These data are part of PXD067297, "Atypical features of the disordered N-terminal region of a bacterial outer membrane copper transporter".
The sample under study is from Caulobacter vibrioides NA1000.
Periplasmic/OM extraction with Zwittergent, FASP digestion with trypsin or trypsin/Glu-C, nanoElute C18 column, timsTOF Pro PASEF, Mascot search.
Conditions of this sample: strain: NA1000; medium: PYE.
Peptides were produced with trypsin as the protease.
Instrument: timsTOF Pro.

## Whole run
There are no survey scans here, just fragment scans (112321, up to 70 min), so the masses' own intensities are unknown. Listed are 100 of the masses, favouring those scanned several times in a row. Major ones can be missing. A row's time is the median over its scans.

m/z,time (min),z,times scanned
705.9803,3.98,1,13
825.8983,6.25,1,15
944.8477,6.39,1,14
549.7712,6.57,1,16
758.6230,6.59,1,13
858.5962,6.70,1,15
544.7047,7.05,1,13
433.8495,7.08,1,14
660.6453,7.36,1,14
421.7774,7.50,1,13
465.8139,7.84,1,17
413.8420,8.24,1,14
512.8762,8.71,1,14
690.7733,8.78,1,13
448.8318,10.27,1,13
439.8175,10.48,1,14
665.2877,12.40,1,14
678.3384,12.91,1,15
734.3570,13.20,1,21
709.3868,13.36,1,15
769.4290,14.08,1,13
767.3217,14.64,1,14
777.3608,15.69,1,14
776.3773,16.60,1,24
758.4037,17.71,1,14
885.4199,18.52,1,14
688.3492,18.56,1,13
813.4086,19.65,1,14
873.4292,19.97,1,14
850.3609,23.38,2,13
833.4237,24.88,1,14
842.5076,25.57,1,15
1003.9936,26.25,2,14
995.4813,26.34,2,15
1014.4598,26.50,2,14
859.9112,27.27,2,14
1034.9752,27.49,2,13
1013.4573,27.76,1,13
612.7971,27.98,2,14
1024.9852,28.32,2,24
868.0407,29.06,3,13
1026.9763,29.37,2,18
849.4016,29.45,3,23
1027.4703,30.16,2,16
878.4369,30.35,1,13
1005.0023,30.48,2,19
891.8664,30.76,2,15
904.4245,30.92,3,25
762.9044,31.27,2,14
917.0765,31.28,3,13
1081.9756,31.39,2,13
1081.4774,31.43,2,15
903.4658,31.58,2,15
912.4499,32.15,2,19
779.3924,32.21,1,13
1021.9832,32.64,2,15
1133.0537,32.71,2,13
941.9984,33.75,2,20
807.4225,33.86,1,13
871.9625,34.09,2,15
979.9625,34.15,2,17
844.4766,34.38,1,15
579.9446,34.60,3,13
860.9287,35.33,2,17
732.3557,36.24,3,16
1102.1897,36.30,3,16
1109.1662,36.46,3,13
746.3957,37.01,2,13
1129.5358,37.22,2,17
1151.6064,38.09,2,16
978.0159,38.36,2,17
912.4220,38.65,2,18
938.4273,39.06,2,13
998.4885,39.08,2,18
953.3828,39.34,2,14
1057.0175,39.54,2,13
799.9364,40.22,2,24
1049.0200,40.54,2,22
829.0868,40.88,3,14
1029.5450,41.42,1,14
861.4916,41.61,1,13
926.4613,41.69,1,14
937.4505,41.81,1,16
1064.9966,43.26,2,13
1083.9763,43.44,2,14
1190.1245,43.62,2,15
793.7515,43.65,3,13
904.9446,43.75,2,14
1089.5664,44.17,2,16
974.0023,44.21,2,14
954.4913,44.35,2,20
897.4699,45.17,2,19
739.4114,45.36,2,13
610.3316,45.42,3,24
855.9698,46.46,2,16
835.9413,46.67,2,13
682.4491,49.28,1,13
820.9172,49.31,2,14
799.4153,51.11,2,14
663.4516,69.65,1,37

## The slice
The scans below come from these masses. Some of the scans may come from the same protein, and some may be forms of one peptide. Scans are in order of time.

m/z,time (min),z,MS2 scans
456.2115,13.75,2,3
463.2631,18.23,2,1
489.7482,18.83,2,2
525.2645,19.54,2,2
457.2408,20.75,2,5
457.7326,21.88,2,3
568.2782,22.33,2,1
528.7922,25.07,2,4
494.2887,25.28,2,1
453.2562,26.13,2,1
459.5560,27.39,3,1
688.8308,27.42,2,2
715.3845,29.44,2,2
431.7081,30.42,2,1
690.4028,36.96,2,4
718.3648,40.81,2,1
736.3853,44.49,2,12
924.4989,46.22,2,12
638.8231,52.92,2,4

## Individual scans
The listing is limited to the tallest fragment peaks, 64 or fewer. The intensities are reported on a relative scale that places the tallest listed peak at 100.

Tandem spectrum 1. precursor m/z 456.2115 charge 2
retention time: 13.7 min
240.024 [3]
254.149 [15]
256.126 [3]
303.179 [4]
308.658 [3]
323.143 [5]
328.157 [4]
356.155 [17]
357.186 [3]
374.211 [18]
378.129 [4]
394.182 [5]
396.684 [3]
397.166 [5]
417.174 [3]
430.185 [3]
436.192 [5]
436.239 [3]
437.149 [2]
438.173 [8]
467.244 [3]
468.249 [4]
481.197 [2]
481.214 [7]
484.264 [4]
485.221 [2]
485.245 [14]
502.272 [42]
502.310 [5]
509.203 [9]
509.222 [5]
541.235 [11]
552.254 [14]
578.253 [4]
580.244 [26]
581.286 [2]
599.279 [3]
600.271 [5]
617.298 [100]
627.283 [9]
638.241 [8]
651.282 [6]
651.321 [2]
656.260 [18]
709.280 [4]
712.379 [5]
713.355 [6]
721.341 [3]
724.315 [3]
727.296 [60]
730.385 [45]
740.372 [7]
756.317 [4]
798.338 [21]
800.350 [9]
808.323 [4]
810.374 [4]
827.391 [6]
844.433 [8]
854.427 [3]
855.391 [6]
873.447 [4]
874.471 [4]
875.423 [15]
Proposed peptides:
- LAADGGAHAE	confident, 99%
Protein: Adenine deaminase (CCNA_03284, B8H3Z4)
What each peak is: 356.155: y3, 541.235: y6, 656.260: y7, 727.296: y8, 798.338: y9, 638.241: y7-H2O, 709.280: y8-H2O, 323.143: GGAH internal

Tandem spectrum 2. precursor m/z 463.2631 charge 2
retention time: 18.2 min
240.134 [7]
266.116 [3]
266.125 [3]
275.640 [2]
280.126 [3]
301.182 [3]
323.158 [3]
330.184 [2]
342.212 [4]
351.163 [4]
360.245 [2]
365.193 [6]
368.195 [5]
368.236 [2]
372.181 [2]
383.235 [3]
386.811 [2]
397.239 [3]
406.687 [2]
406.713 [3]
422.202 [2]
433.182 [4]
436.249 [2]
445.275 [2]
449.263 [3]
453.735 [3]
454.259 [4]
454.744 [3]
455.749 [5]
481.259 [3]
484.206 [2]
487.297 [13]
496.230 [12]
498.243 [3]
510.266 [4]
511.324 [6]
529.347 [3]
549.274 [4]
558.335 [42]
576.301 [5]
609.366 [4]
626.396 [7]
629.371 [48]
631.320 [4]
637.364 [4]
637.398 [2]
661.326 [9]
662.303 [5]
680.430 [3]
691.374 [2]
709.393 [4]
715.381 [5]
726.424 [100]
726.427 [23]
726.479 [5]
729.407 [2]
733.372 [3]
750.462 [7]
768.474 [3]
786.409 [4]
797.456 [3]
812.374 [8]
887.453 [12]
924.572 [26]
Proposed peptides:
- QAPAAQLAR	confident, 99%
Protein: Large ribosomal subunit protein uL10 (rplJ, B8GZW1)
What each peak is: 487.297: y4, 558.335: y5, 629.371: y6, 726.424: y7, 797.456: y8, 368.195: b4, 342.212: y3-NH3, 709.393: y7-NH3, 280.126: b3-NH3, 351.163: b4-NH3, 422.202: b5-NH3, 549.274: b6-H2O, 454.259: prec-H2O^2, 240.134: APA internal

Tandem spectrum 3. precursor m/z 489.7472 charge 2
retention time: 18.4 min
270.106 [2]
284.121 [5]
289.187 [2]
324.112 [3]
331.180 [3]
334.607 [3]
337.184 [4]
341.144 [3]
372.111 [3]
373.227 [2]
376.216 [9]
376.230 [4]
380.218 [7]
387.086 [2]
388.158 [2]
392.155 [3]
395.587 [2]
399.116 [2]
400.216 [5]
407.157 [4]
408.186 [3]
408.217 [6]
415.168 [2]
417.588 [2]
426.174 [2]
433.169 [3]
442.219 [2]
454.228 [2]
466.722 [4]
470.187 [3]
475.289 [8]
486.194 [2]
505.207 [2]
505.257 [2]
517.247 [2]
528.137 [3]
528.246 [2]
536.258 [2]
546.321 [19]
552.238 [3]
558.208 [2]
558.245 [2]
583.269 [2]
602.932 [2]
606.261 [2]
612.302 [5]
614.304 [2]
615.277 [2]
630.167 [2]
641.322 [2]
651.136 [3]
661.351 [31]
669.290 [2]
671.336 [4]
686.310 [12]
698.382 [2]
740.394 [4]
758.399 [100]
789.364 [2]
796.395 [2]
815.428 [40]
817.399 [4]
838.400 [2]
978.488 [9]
Proposed peptides:
- YGPDAVSAAK	confident, 99%
Protein: Large ribosomal subunit protein uL10 (rplJ, B8GZW1)
What each peak is: 289.187: y3, 376.216: y4, 475.289: y5, 546.321: y6, 661.351: y7, 331.180: y7^2, 758.399: y8, 815.428: y9, 408.217: y9^2, 433.169: b4, 740.394: y8-H2O, 415.168: b4-H2O, 486.194: b5-H2O, 978.488: prec, 284.121: PDA internal, 341.144: GPDA internal

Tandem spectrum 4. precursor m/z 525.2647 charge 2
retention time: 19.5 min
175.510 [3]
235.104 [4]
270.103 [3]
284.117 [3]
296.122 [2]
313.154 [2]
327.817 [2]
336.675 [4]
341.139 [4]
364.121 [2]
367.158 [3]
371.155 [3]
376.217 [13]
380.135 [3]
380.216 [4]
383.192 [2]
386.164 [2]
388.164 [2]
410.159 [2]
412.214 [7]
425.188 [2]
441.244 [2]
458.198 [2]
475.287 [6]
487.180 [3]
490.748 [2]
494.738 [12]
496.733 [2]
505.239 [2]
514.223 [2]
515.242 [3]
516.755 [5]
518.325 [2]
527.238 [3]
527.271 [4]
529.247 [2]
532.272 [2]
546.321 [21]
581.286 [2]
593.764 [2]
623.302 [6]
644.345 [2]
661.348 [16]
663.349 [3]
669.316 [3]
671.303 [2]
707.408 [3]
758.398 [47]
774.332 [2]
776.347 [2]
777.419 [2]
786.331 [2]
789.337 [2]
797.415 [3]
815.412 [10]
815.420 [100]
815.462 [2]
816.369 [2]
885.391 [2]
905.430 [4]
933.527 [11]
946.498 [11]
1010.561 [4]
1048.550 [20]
Relative to scan 3, this peptide measures about 71.03 Da heavier. Shared peaks include that scan's y4, y5, y6, y7, y8 and y9.
Proposed peptides:
- AYGPDAVSAAK	confident, 99%
Protein: Large ribosomal subunit protein uL10 (rplJ, B8GZW1)
What each peak is: 376.217: y4, 475.287: y5, 546.321: y6, 661.348: y7, 758.398: y8, 815.420: y9, 235.104: b2, 797.415: y9-H2O, 516.755: prec-NH3^2, 383.192: PDAV internal

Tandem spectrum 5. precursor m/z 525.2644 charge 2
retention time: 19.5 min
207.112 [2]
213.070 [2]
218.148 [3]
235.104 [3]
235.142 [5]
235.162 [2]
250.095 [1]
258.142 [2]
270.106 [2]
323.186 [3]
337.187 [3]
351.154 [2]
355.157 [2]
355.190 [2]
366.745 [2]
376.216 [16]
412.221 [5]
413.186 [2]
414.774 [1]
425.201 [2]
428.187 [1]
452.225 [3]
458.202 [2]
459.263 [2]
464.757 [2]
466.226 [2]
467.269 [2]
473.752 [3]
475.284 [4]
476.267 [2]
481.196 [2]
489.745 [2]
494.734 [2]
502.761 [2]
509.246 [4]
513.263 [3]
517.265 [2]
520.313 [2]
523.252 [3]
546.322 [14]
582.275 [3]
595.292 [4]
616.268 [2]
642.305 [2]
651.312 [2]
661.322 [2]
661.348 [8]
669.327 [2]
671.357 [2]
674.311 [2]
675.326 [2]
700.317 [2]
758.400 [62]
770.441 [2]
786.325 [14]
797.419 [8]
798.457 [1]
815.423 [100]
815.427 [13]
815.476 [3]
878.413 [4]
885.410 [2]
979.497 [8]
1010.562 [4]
The same precursor as scan 4 and at about the same time. The peaks in common include scan 4's b2, y4, y5, y6, y7, y8 and y9.
Proposed peptides:
- AYGPDAVSAAK	confident, 99%
Protein: Large ribosomal subunit protein uL10 (rplJ, B8GZW1)
What each peak is: 218.148: y2, 376.216: y4, 475.284: y5, 546.322: y6, 661.348: y7, 758.400: y8, 815.427: y9, 489.745: y10^2, 235.104: b2, 674.311: b7, 885.410: b10-H2O, 207.112: a2, 258.142: AVS internal, 270.106: GPD internal

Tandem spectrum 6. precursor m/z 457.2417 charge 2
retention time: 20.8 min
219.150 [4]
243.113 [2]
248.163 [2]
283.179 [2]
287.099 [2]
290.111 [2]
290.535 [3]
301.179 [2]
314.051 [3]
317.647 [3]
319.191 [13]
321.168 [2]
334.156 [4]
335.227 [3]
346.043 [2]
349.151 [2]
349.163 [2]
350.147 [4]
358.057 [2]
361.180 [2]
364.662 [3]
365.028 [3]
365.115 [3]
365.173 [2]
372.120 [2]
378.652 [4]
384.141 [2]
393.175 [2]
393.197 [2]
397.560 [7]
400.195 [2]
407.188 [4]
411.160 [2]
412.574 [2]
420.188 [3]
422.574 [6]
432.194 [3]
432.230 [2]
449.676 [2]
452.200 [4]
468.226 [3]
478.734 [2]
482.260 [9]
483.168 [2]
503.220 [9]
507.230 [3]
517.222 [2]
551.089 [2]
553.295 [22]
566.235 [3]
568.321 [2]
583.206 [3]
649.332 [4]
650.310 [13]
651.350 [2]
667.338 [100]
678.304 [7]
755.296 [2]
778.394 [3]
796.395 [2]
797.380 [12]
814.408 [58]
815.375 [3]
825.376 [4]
Proposed peptides:
- VFNAYATK	confident, 99%
Protein: Large ribosomal subunit protein uL10 (rplJ, B8GZW1)
What each peak is: 248.163: y2, 319.191: y3, 482.260: y4, 553.295: y5, 667.338: y6, 814.408: y7, 361.180: b3, 432.230: b4, 649.332: y6-H2O, 650.310: y6-NH3, 796.395: y7-H2O, 797.380: y7-NH3, 219.150: a2, 349.151: NAY internal, 407.188: AYAT internal, 420.188: NAYA internal

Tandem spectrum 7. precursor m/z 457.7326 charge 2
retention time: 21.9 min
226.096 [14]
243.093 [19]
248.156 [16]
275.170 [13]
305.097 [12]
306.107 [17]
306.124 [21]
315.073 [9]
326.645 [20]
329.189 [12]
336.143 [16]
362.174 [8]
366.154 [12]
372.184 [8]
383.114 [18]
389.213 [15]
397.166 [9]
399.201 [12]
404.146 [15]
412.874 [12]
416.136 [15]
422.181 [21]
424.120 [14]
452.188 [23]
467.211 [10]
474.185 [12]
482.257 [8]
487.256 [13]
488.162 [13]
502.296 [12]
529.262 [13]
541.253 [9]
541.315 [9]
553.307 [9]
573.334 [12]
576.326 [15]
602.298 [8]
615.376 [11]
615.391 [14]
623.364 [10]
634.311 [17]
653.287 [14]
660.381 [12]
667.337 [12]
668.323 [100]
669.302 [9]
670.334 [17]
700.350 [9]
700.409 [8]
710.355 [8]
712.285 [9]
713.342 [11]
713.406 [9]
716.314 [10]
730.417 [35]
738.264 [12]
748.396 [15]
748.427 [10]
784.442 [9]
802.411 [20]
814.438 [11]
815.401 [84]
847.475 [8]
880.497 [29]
Relative to scan 6, the neutral mass is about 0.98 Da heavier. The peaks in common include scan 6's y2, y4 and y5. Moved by the same mass: scan 6's y6 to 668.323, y7 to 815.401.
Proposed peptides:
- VFN[+0.9840]AYATK	confident, 98%
Protein: Large ribosomal subunit protein uL10 (rplJ, B8GZW1)
What each peak is: 248.156: y2, 482.257: y4, 553.307: y5, 668.323: y6, 815.401: y7, 362.174: b3, 399.201: y7-H2O^2

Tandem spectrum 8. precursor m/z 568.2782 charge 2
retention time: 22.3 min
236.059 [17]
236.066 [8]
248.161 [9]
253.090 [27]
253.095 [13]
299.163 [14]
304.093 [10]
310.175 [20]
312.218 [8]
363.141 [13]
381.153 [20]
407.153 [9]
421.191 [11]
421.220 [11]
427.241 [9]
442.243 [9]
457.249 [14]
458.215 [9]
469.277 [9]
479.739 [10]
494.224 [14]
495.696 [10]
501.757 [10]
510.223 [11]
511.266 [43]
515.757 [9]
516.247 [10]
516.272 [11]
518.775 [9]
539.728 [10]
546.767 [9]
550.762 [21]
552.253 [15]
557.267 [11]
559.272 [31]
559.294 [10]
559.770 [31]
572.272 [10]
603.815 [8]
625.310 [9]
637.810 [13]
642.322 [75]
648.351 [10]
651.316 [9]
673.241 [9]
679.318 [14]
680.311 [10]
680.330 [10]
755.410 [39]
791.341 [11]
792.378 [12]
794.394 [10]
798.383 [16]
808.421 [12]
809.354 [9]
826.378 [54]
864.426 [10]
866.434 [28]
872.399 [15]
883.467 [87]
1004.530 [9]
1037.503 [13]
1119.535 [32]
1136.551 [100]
Proposed peptides:
- DHQIGQFYK	confident, 99%
Protein: WecG/TagA-family glycosyltransferase HfsJ (hfsJ, A0A0H3C3R6)
What each peak is: 310.175: y2, 457.249: y3, 642.322: y5, 755.410: y6, 883.467: y7, 442.243: y7^2, 253.095: b2, 381.153: b3, 679.318: b6, 826.378: b7, 625.310: y5-NH3, 866.434: y7-NH3, 363.141: b3-H2O, 809.354: b7-NH3, 559.272: prec-H2O^2, 559.770: prec-NH3^2

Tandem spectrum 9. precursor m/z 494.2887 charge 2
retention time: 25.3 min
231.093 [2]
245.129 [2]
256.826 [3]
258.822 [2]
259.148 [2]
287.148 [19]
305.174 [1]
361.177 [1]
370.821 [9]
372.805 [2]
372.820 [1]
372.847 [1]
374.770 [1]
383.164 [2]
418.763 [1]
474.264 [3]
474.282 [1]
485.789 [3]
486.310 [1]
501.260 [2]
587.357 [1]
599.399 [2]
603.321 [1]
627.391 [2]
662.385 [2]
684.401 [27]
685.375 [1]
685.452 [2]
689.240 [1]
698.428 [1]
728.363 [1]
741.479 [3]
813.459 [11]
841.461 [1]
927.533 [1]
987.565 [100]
Proposed peptides:
- FRPILADR	confident, 99%
Protein: FtsZ-localized protein A (fzlA, A0A0H3CDY2)
What each peak is: 361.177: y3, 474.264: y4, 587.357: y5, 684.401: y6, 627.391: b5, 698.428: b6, 813.459: b7, 287.148: b2-NH3, 599.399: a5, 987.565: prec

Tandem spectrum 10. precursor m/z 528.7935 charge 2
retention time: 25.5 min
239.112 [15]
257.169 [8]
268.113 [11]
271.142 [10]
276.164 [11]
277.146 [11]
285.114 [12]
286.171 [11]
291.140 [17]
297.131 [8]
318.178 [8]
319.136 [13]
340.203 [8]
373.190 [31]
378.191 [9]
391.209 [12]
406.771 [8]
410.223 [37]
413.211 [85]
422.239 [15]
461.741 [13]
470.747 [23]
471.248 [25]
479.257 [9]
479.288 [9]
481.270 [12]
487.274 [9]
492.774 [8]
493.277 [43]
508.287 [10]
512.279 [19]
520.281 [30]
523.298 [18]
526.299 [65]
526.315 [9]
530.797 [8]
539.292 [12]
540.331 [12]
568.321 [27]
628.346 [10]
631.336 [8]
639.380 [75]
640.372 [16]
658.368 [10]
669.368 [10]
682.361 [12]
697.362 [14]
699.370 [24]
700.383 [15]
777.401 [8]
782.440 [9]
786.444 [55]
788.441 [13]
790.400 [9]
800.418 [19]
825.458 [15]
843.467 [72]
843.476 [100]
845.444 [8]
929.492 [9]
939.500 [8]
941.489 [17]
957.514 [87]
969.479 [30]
Proposed peptides:
- VNGFLLHEK	confident, 99%
Protein: FtsZ-localized protein A (fzlA, A0A0H3CDY2)
What each peak is: 413.211: y3, 526.299: y4, 639.380: y5, 786.444: y6, 843.476: y7, 422.239: y7^2, 957.514: y8, 479.257: y8^2, 271.142: b3, 508.287: y4-H2O, 825.458: y7-H2O, 939.500: y8-H2O, 470.747: y8-NH3^2, 520.281: prec-NH3^2, 318.178: GFL internal, 319.136: NGF internal, 493.277: LLHE internal, 471.248: y8-NH3^2 M+1

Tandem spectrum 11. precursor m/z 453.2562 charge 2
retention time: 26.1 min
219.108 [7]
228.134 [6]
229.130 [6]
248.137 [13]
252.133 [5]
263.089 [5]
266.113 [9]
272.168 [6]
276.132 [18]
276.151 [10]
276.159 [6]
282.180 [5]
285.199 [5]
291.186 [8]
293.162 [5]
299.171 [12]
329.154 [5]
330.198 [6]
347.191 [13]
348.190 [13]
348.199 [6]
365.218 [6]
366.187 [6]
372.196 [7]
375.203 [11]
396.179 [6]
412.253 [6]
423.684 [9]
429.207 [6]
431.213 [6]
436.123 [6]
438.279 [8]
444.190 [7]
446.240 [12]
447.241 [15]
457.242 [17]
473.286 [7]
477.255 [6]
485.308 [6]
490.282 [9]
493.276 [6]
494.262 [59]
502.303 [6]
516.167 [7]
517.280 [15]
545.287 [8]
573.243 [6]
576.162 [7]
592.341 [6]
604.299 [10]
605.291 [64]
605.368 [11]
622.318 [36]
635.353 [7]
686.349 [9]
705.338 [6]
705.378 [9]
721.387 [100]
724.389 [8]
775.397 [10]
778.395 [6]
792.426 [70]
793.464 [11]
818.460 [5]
Proposed peptides:
- IAVQFAKE	confident, 99%
Protein: Large ribosomal subunit protein uL10 (rplJ, B8GZW1)
What each peak is: 276.159: y2, 347.191: y3, 494.262: y4, 622.318: y5, 721.387: y6, 792.426: y7, 412.253: b4, 604.299: y5-H2O, 605.291: y5-NH3, 775.397: y7-NH3, 228.134: VQ internal, 248.137: QF-CO internal, 276.132: QF internal, 299.171: AVQ internal, 375.203: VQF internal, 446.240: AVQF internal

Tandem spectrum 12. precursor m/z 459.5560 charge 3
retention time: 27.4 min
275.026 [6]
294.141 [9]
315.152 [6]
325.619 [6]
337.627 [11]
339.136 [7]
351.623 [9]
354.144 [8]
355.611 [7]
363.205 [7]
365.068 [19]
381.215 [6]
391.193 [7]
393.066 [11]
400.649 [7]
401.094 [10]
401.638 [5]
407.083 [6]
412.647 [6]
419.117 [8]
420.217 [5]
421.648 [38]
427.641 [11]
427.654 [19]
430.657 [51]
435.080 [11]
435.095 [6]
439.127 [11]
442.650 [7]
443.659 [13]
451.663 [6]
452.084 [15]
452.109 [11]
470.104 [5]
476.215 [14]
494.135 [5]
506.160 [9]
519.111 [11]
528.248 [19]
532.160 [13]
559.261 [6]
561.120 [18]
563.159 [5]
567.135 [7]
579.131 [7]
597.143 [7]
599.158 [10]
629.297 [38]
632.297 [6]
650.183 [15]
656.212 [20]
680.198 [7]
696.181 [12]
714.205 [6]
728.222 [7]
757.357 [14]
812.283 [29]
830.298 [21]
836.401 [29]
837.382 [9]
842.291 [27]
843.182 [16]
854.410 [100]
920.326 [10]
Proposed peptides:
- IFFDPQTHTDR	confident, 99%
Protein: Adenine deaminase (CCNA_03284, B8H3Z4)
What each peak is: 391.193: y3, 528.248: y4, 629.297: y5, 315.152: y5^2, 757.357: y6, 854.410: y7, 632.297: y10^2, 836.401: y7-H2O, 837.382: y7-NH3, 476.215: y8-H2O^2

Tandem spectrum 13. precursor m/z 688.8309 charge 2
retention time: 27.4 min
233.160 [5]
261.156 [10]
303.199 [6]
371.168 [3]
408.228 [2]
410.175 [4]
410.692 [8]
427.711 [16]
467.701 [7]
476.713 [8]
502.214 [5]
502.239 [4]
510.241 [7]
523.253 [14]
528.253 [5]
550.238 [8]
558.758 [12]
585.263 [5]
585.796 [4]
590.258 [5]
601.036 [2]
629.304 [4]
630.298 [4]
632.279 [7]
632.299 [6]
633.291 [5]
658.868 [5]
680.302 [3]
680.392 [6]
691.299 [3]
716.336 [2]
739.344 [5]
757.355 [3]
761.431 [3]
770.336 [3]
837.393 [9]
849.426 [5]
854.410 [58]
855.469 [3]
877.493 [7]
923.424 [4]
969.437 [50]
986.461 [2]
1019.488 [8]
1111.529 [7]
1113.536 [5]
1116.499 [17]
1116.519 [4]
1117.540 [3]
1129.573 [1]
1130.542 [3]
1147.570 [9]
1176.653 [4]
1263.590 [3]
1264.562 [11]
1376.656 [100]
The same neutral mass as scan 12, in a different charge state and at about the same time. Recurring here: scan 12's y4, y5, y6, y7 and y10^2.
Proposed peptides:
- IFFDPQTHTDR	confident, 99%
Protein: Adenine deaminase (CCNA_03284, B8H3Z4)
What each peak is: 528.253: y4, 629.304: y5, 757.355: y6, 854.410: y7, 427.711: y7^2, 969.437: y8, 1116.499: y9, 558.758: y9^2, 1263.590: y10, 632.299: y10^2, 261.156: b2, 408.228: b3, 523.253: b4, 849.426: b7, 986.461: b8, 510.241: y4-H2O, 739.344: y6-H2O, 837.393: y7-NH3, 476.713: y8-NH3^2, 550.238: y9-NH3^2, 233.160: a2, 1376.656: prec, 680.302: PQTHTD internal

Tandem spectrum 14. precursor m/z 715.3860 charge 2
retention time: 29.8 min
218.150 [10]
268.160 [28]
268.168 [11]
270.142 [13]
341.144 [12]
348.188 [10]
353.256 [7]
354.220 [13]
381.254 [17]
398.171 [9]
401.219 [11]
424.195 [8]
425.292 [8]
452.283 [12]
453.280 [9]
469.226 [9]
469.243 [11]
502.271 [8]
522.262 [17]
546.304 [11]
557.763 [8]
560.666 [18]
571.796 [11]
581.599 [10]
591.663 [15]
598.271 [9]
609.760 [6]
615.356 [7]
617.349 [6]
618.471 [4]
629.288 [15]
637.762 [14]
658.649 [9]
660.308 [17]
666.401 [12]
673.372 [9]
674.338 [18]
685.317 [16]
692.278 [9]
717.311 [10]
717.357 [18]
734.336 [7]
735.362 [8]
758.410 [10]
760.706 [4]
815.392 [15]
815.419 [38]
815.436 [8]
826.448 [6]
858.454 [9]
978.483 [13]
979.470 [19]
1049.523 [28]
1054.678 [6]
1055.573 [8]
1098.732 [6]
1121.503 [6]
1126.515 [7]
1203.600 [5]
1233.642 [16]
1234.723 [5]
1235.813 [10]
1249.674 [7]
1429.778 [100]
Compared with scan 4, the neutral mass is about 380.24 Da heavier. The peaks in common include that scan's y8 and y9. Moved by the same mass: that scan's b2 to 615.356 (b6 here).
Proposed peptides:
- PVAIAYGPDAVSAAK	confident, 99%
Protein: Large ribosomal subunit protein uL10 (rplJ, B8GZW1)
What each peak is: 218.150: y2, 758.410: y8, 815.419: y9, 978.483: y10, 1049.523: y11, 1233.642: y13, 268.168: b3, 381.254: b4, 452.283: b5, 615.356: b6, 353.256: a4

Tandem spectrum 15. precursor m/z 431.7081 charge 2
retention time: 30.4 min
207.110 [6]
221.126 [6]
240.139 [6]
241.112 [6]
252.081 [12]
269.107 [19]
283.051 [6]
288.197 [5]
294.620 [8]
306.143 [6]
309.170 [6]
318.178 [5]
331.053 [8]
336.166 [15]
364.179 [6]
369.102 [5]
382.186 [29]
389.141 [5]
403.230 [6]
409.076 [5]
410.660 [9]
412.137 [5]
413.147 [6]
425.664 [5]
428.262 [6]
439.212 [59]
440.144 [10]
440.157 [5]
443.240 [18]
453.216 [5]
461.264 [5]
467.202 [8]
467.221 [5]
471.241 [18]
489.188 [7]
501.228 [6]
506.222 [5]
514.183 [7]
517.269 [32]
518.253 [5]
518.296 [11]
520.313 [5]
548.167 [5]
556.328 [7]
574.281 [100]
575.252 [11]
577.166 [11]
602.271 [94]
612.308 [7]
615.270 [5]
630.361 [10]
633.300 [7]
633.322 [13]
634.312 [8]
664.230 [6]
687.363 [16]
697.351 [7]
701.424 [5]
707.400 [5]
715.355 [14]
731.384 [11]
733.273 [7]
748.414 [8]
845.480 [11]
Proposed peptides:
- MHLGYIE	confident, 98%
Protein: FtsZ-localized protein A (fzlA, A0A0H3CDY2)
What each peak is: 731.384: y6, 269.107: b2, 382.186: b3, 439.212: b4, 602.271: b5, 715.355: b6, 364.179: b3-H2O, 697.351: b6-H2O, 241.112: a2, 574.281: a5, 687.363: a6

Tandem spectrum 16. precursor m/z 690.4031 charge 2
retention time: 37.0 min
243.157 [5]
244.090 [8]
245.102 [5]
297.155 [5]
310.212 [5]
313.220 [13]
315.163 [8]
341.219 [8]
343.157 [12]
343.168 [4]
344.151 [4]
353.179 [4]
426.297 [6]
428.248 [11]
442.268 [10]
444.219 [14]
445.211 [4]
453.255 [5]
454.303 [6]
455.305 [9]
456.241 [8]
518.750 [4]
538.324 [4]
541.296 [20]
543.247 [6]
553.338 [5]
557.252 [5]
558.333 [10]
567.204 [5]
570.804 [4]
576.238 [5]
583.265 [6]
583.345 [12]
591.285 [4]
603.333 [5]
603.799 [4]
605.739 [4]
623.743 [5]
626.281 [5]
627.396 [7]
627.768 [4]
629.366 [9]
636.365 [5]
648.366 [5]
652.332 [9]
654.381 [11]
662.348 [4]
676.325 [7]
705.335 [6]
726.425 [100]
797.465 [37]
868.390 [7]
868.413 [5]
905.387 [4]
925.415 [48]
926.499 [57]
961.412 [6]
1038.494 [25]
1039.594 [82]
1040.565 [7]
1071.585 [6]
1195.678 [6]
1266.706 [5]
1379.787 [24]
Against scan 2, the neutral mass is about 454.28 Da heavier. Recurring here: scan 2's y5, y6, y7 and y8.
Proposed peptides:
- IAGVLQ[+0.9840]APAAQLAR	confident, 99%
Protein: Large ribosomal subunit protein uL10 (rplJ, B8GZW1)
What each peak is: 558.333: y5, 629.366: y6, 726.425: y7, 797.465: y8, 926.499: y9, 1039.594: y10, 1195.678: y12, 1266.706: y13, 341.219: b4, 454.303: b5, 583.345: b6, 654.381: b7, 636.365: b7-H2O

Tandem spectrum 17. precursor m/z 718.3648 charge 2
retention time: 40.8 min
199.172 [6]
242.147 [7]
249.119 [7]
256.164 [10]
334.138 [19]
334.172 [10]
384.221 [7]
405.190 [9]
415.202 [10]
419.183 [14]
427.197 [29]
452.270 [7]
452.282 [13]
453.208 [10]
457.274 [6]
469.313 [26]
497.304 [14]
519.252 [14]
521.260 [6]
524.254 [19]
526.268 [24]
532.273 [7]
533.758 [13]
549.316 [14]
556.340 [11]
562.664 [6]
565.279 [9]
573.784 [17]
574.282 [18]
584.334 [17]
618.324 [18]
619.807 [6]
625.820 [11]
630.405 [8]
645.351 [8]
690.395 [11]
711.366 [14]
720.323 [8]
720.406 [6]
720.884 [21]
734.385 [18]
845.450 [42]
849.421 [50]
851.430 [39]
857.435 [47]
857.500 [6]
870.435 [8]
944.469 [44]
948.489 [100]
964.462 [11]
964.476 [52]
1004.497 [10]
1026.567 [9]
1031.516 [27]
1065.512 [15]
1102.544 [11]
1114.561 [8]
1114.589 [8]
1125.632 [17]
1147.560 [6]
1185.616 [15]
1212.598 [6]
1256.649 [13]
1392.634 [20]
Proposed peptides:
- SVFADAGAVVVTHY	likely, 65%
- anything else	unlikely, 35%
Protein: Large ribosomal subunit protein uL10 (rplJ, B8GZW1), if the peptide is right
What each peak is: 519.252: y4, 618.324: y5, 845.450: y8, 1031.516: y10, 1102.544: y11, 334.172: b3

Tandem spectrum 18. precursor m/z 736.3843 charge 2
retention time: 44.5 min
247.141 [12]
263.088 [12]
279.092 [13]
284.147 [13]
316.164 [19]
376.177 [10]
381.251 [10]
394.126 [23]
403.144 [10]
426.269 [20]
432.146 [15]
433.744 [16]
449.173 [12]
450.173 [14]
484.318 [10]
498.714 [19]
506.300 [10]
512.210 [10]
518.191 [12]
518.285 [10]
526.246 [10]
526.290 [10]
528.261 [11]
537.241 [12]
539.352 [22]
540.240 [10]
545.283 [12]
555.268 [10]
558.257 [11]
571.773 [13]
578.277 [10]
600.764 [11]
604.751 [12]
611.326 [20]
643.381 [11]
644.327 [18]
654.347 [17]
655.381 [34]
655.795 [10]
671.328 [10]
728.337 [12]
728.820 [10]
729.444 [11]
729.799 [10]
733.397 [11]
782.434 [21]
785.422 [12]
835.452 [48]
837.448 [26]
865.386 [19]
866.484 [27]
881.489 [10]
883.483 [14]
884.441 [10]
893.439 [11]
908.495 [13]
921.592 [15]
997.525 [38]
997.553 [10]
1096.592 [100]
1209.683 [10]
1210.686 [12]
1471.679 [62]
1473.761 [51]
Proposed peptides:
- IVGGVLDQTNVLDE	possible, 50%
- LVGGVLDQTNVLDE	possible, 50%
Protein: Large ribosomal subunit protein uL10 (rplJ, B8GZW1)
What each peak is for the first candidate: 263.088: y2, 426.269: b5, 539.352: b6, 782.434: b8, 883.483: b9, 997.525: b10, 1096.592: b11, 1209.683: b12, 1210.686: b12 M+1

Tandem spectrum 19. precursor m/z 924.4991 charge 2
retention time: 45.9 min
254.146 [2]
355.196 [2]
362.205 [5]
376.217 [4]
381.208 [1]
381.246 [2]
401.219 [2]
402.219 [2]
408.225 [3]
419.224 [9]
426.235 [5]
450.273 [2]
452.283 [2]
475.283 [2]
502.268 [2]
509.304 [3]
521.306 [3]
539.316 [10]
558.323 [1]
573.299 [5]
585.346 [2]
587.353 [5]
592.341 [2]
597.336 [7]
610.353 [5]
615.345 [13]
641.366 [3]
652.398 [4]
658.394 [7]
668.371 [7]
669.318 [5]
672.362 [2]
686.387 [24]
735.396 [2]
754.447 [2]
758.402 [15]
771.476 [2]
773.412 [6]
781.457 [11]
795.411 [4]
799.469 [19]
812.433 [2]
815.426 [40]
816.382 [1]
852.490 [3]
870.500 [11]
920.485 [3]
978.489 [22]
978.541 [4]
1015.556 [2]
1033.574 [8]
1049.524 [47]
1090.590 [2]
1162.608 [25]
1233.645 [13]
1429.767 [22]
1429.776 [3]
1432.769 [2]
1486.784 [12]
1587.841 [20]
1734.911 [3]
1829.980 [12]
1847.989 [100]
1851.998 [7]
Relative to scan 14, this peptide measures about 418.23 Da heavier. Shared peaks include scan 14's y8, y9, y10, y11 and y13. Moved by the same mass: that scan's b3 to 686.387 (b7 here), b4 to 799.469 (b8 here), b5 to 870.500 (b9 here), b6 to 1033.574 (b10 here).
Proposed peptides:
- LFTGPVAIAYGPDAVSAAK	confident, 99%
Protein: Large ribosomal subunit protein uL10 (rplJ, B8GZW1)
What each peak is: 376.217: y4, 475.283: y5, 758.402: y8, 815.426: y9, 978.489: y10, 1049.524: y11, 1162.608: y12, 1233.645: y13, 1429.767: y15, 1486.784: y16, 1587.841: y17, 1734.911: y18, 362.205: b3, 419.224: b4, 615.345: b6, 686.387: b7, 799.469: b8, 870.500: b9, 1033.574: b10, 1090.590: b11, 573.299: y12-NH3^2, 735.396: y16-NH3^2, 401.219: b4-H2O, 597.336: b6-H2O, 668.371: b7-H2O, 781.457: b8-H2O, 852.490: b9-H2O, 1015.556: b10-H2O, 587.353: a6, 658.394: a7, 771.476: a8, 1847.989: prec, 355.196: TGPV internal, 381.246: PVAI internal, 452.283: PVAIA internal

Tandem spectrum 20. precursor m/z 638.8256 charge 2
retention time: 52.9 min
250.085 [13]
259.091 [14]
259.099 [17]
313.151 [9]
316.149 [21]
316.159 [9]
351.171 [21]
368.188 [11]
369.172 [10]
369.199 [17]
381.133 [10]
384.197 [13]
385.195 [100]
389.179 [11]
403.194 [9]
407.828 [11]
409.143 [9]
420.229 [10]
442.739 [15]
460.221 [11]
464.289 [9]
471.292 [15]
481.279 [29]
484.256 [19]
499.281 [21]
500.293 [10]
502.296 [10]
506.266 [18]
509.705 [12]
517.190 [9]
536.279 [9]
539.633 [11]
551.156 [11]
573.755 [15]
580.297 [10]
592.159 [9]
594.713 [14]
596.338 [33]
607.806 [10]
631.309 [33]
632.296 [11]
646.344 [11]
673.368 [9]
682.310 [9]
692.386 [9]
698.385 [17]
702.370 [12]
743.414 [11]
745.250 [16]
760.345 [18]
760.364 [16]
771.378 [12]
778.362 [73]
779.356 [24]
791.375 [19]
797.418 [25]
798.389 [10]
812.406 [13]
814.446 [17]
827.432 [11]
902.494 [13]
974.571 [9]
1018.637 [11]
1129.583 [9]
Proposed peptides:
- NGITLPFASVEE	likely, 80%
- anything else	unlikely, 20%
Protein: Adenine deaminase (CCNA_03284, B8H3Z4), if the peptide is right
What each peak is: 778.362: y7, 499.281: b5, 596.338: b6, 743.414: b7, 814.446: b8, 1129.583: b11, 259.091: y2-H2O, 760.345: y7-H2O, 368.188: b4-H2O, 369.172: b4-NH3, 481.279: b5-H2O, 797.418: b8-NH3, 471.292: a5, 316.149: SVE internal, 403.194: PFAS internal, 631.309: PFASVE internal

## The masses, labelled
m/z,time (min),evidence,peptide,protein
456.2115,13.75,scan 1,LAADGGAHAE,CCNA_03284
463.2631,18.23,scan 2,QAPAAQLAR,rplJ
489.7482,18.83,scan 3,YGPDAVSAAK,rplJ
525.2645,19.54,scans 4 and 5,AYGPDAVSAAK,rplJ
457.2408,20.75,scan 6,VFNAYATK,rplJ
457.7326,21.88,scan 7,VFN[+0.9840]AYATK,rplJ
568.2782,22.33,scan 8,DHQIGQFYK,hfsJ
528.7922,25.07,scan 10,VNGFLLHEK,fzlA
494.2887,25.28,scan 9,FRPILADR,fzlA
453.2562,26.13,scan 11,IAVQFAKE,rplJ
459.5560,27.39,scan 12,IFFDPQTHTDR,CCNA_03284
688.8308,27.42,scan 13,IFFDPQTHTDR,CCNA_03284
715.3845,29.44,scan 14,PVAIAYGPDAVSAAK,rplJ
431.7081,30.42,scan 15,MHLGYIE,fzlA
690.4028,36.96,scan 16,IAGVLQ[+0.9840]APAAQLAR,rplJ
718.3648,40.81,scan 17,SVFADAGAVVVTHY (uncertain),"rplJ, if the peptide is right"
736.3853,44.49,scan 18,IVGGVLDQTNVLDE (I or L uncertain),rplJ
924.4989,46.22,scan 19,LFTGPVAIAYGPDAVSAAK,rplJ
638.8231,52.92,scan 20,NGITLPFASVEE (uncertain),"CCNA_03284, if the peptide is right"

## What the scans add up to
- Scans 1, 12 and 13: 2 peptides of Adenine deaminase (CCNA_03284, B8H3Z4). These scans cover residues 95-115 of its 344 residues. Scan 20 may belong here too.
- Scans 2, 3, 4, 5, 6, 7, 11, 14, 16, 18 and 19: 9 peptides of Large ribosomal subunit protein uL10 (rplJ, B8GZW1). These scans cover residues 73-99, 105-118 and 148-169 of its 172 residues. Scan 17 may belong here too.
- Scans 9, 10 and 15: 3 peptides of FtsZ-localized protein A (fzlA, A0A0H3CDY2). These scans cover residues 112-120, 145-151 and 206-213 of its 228 residues.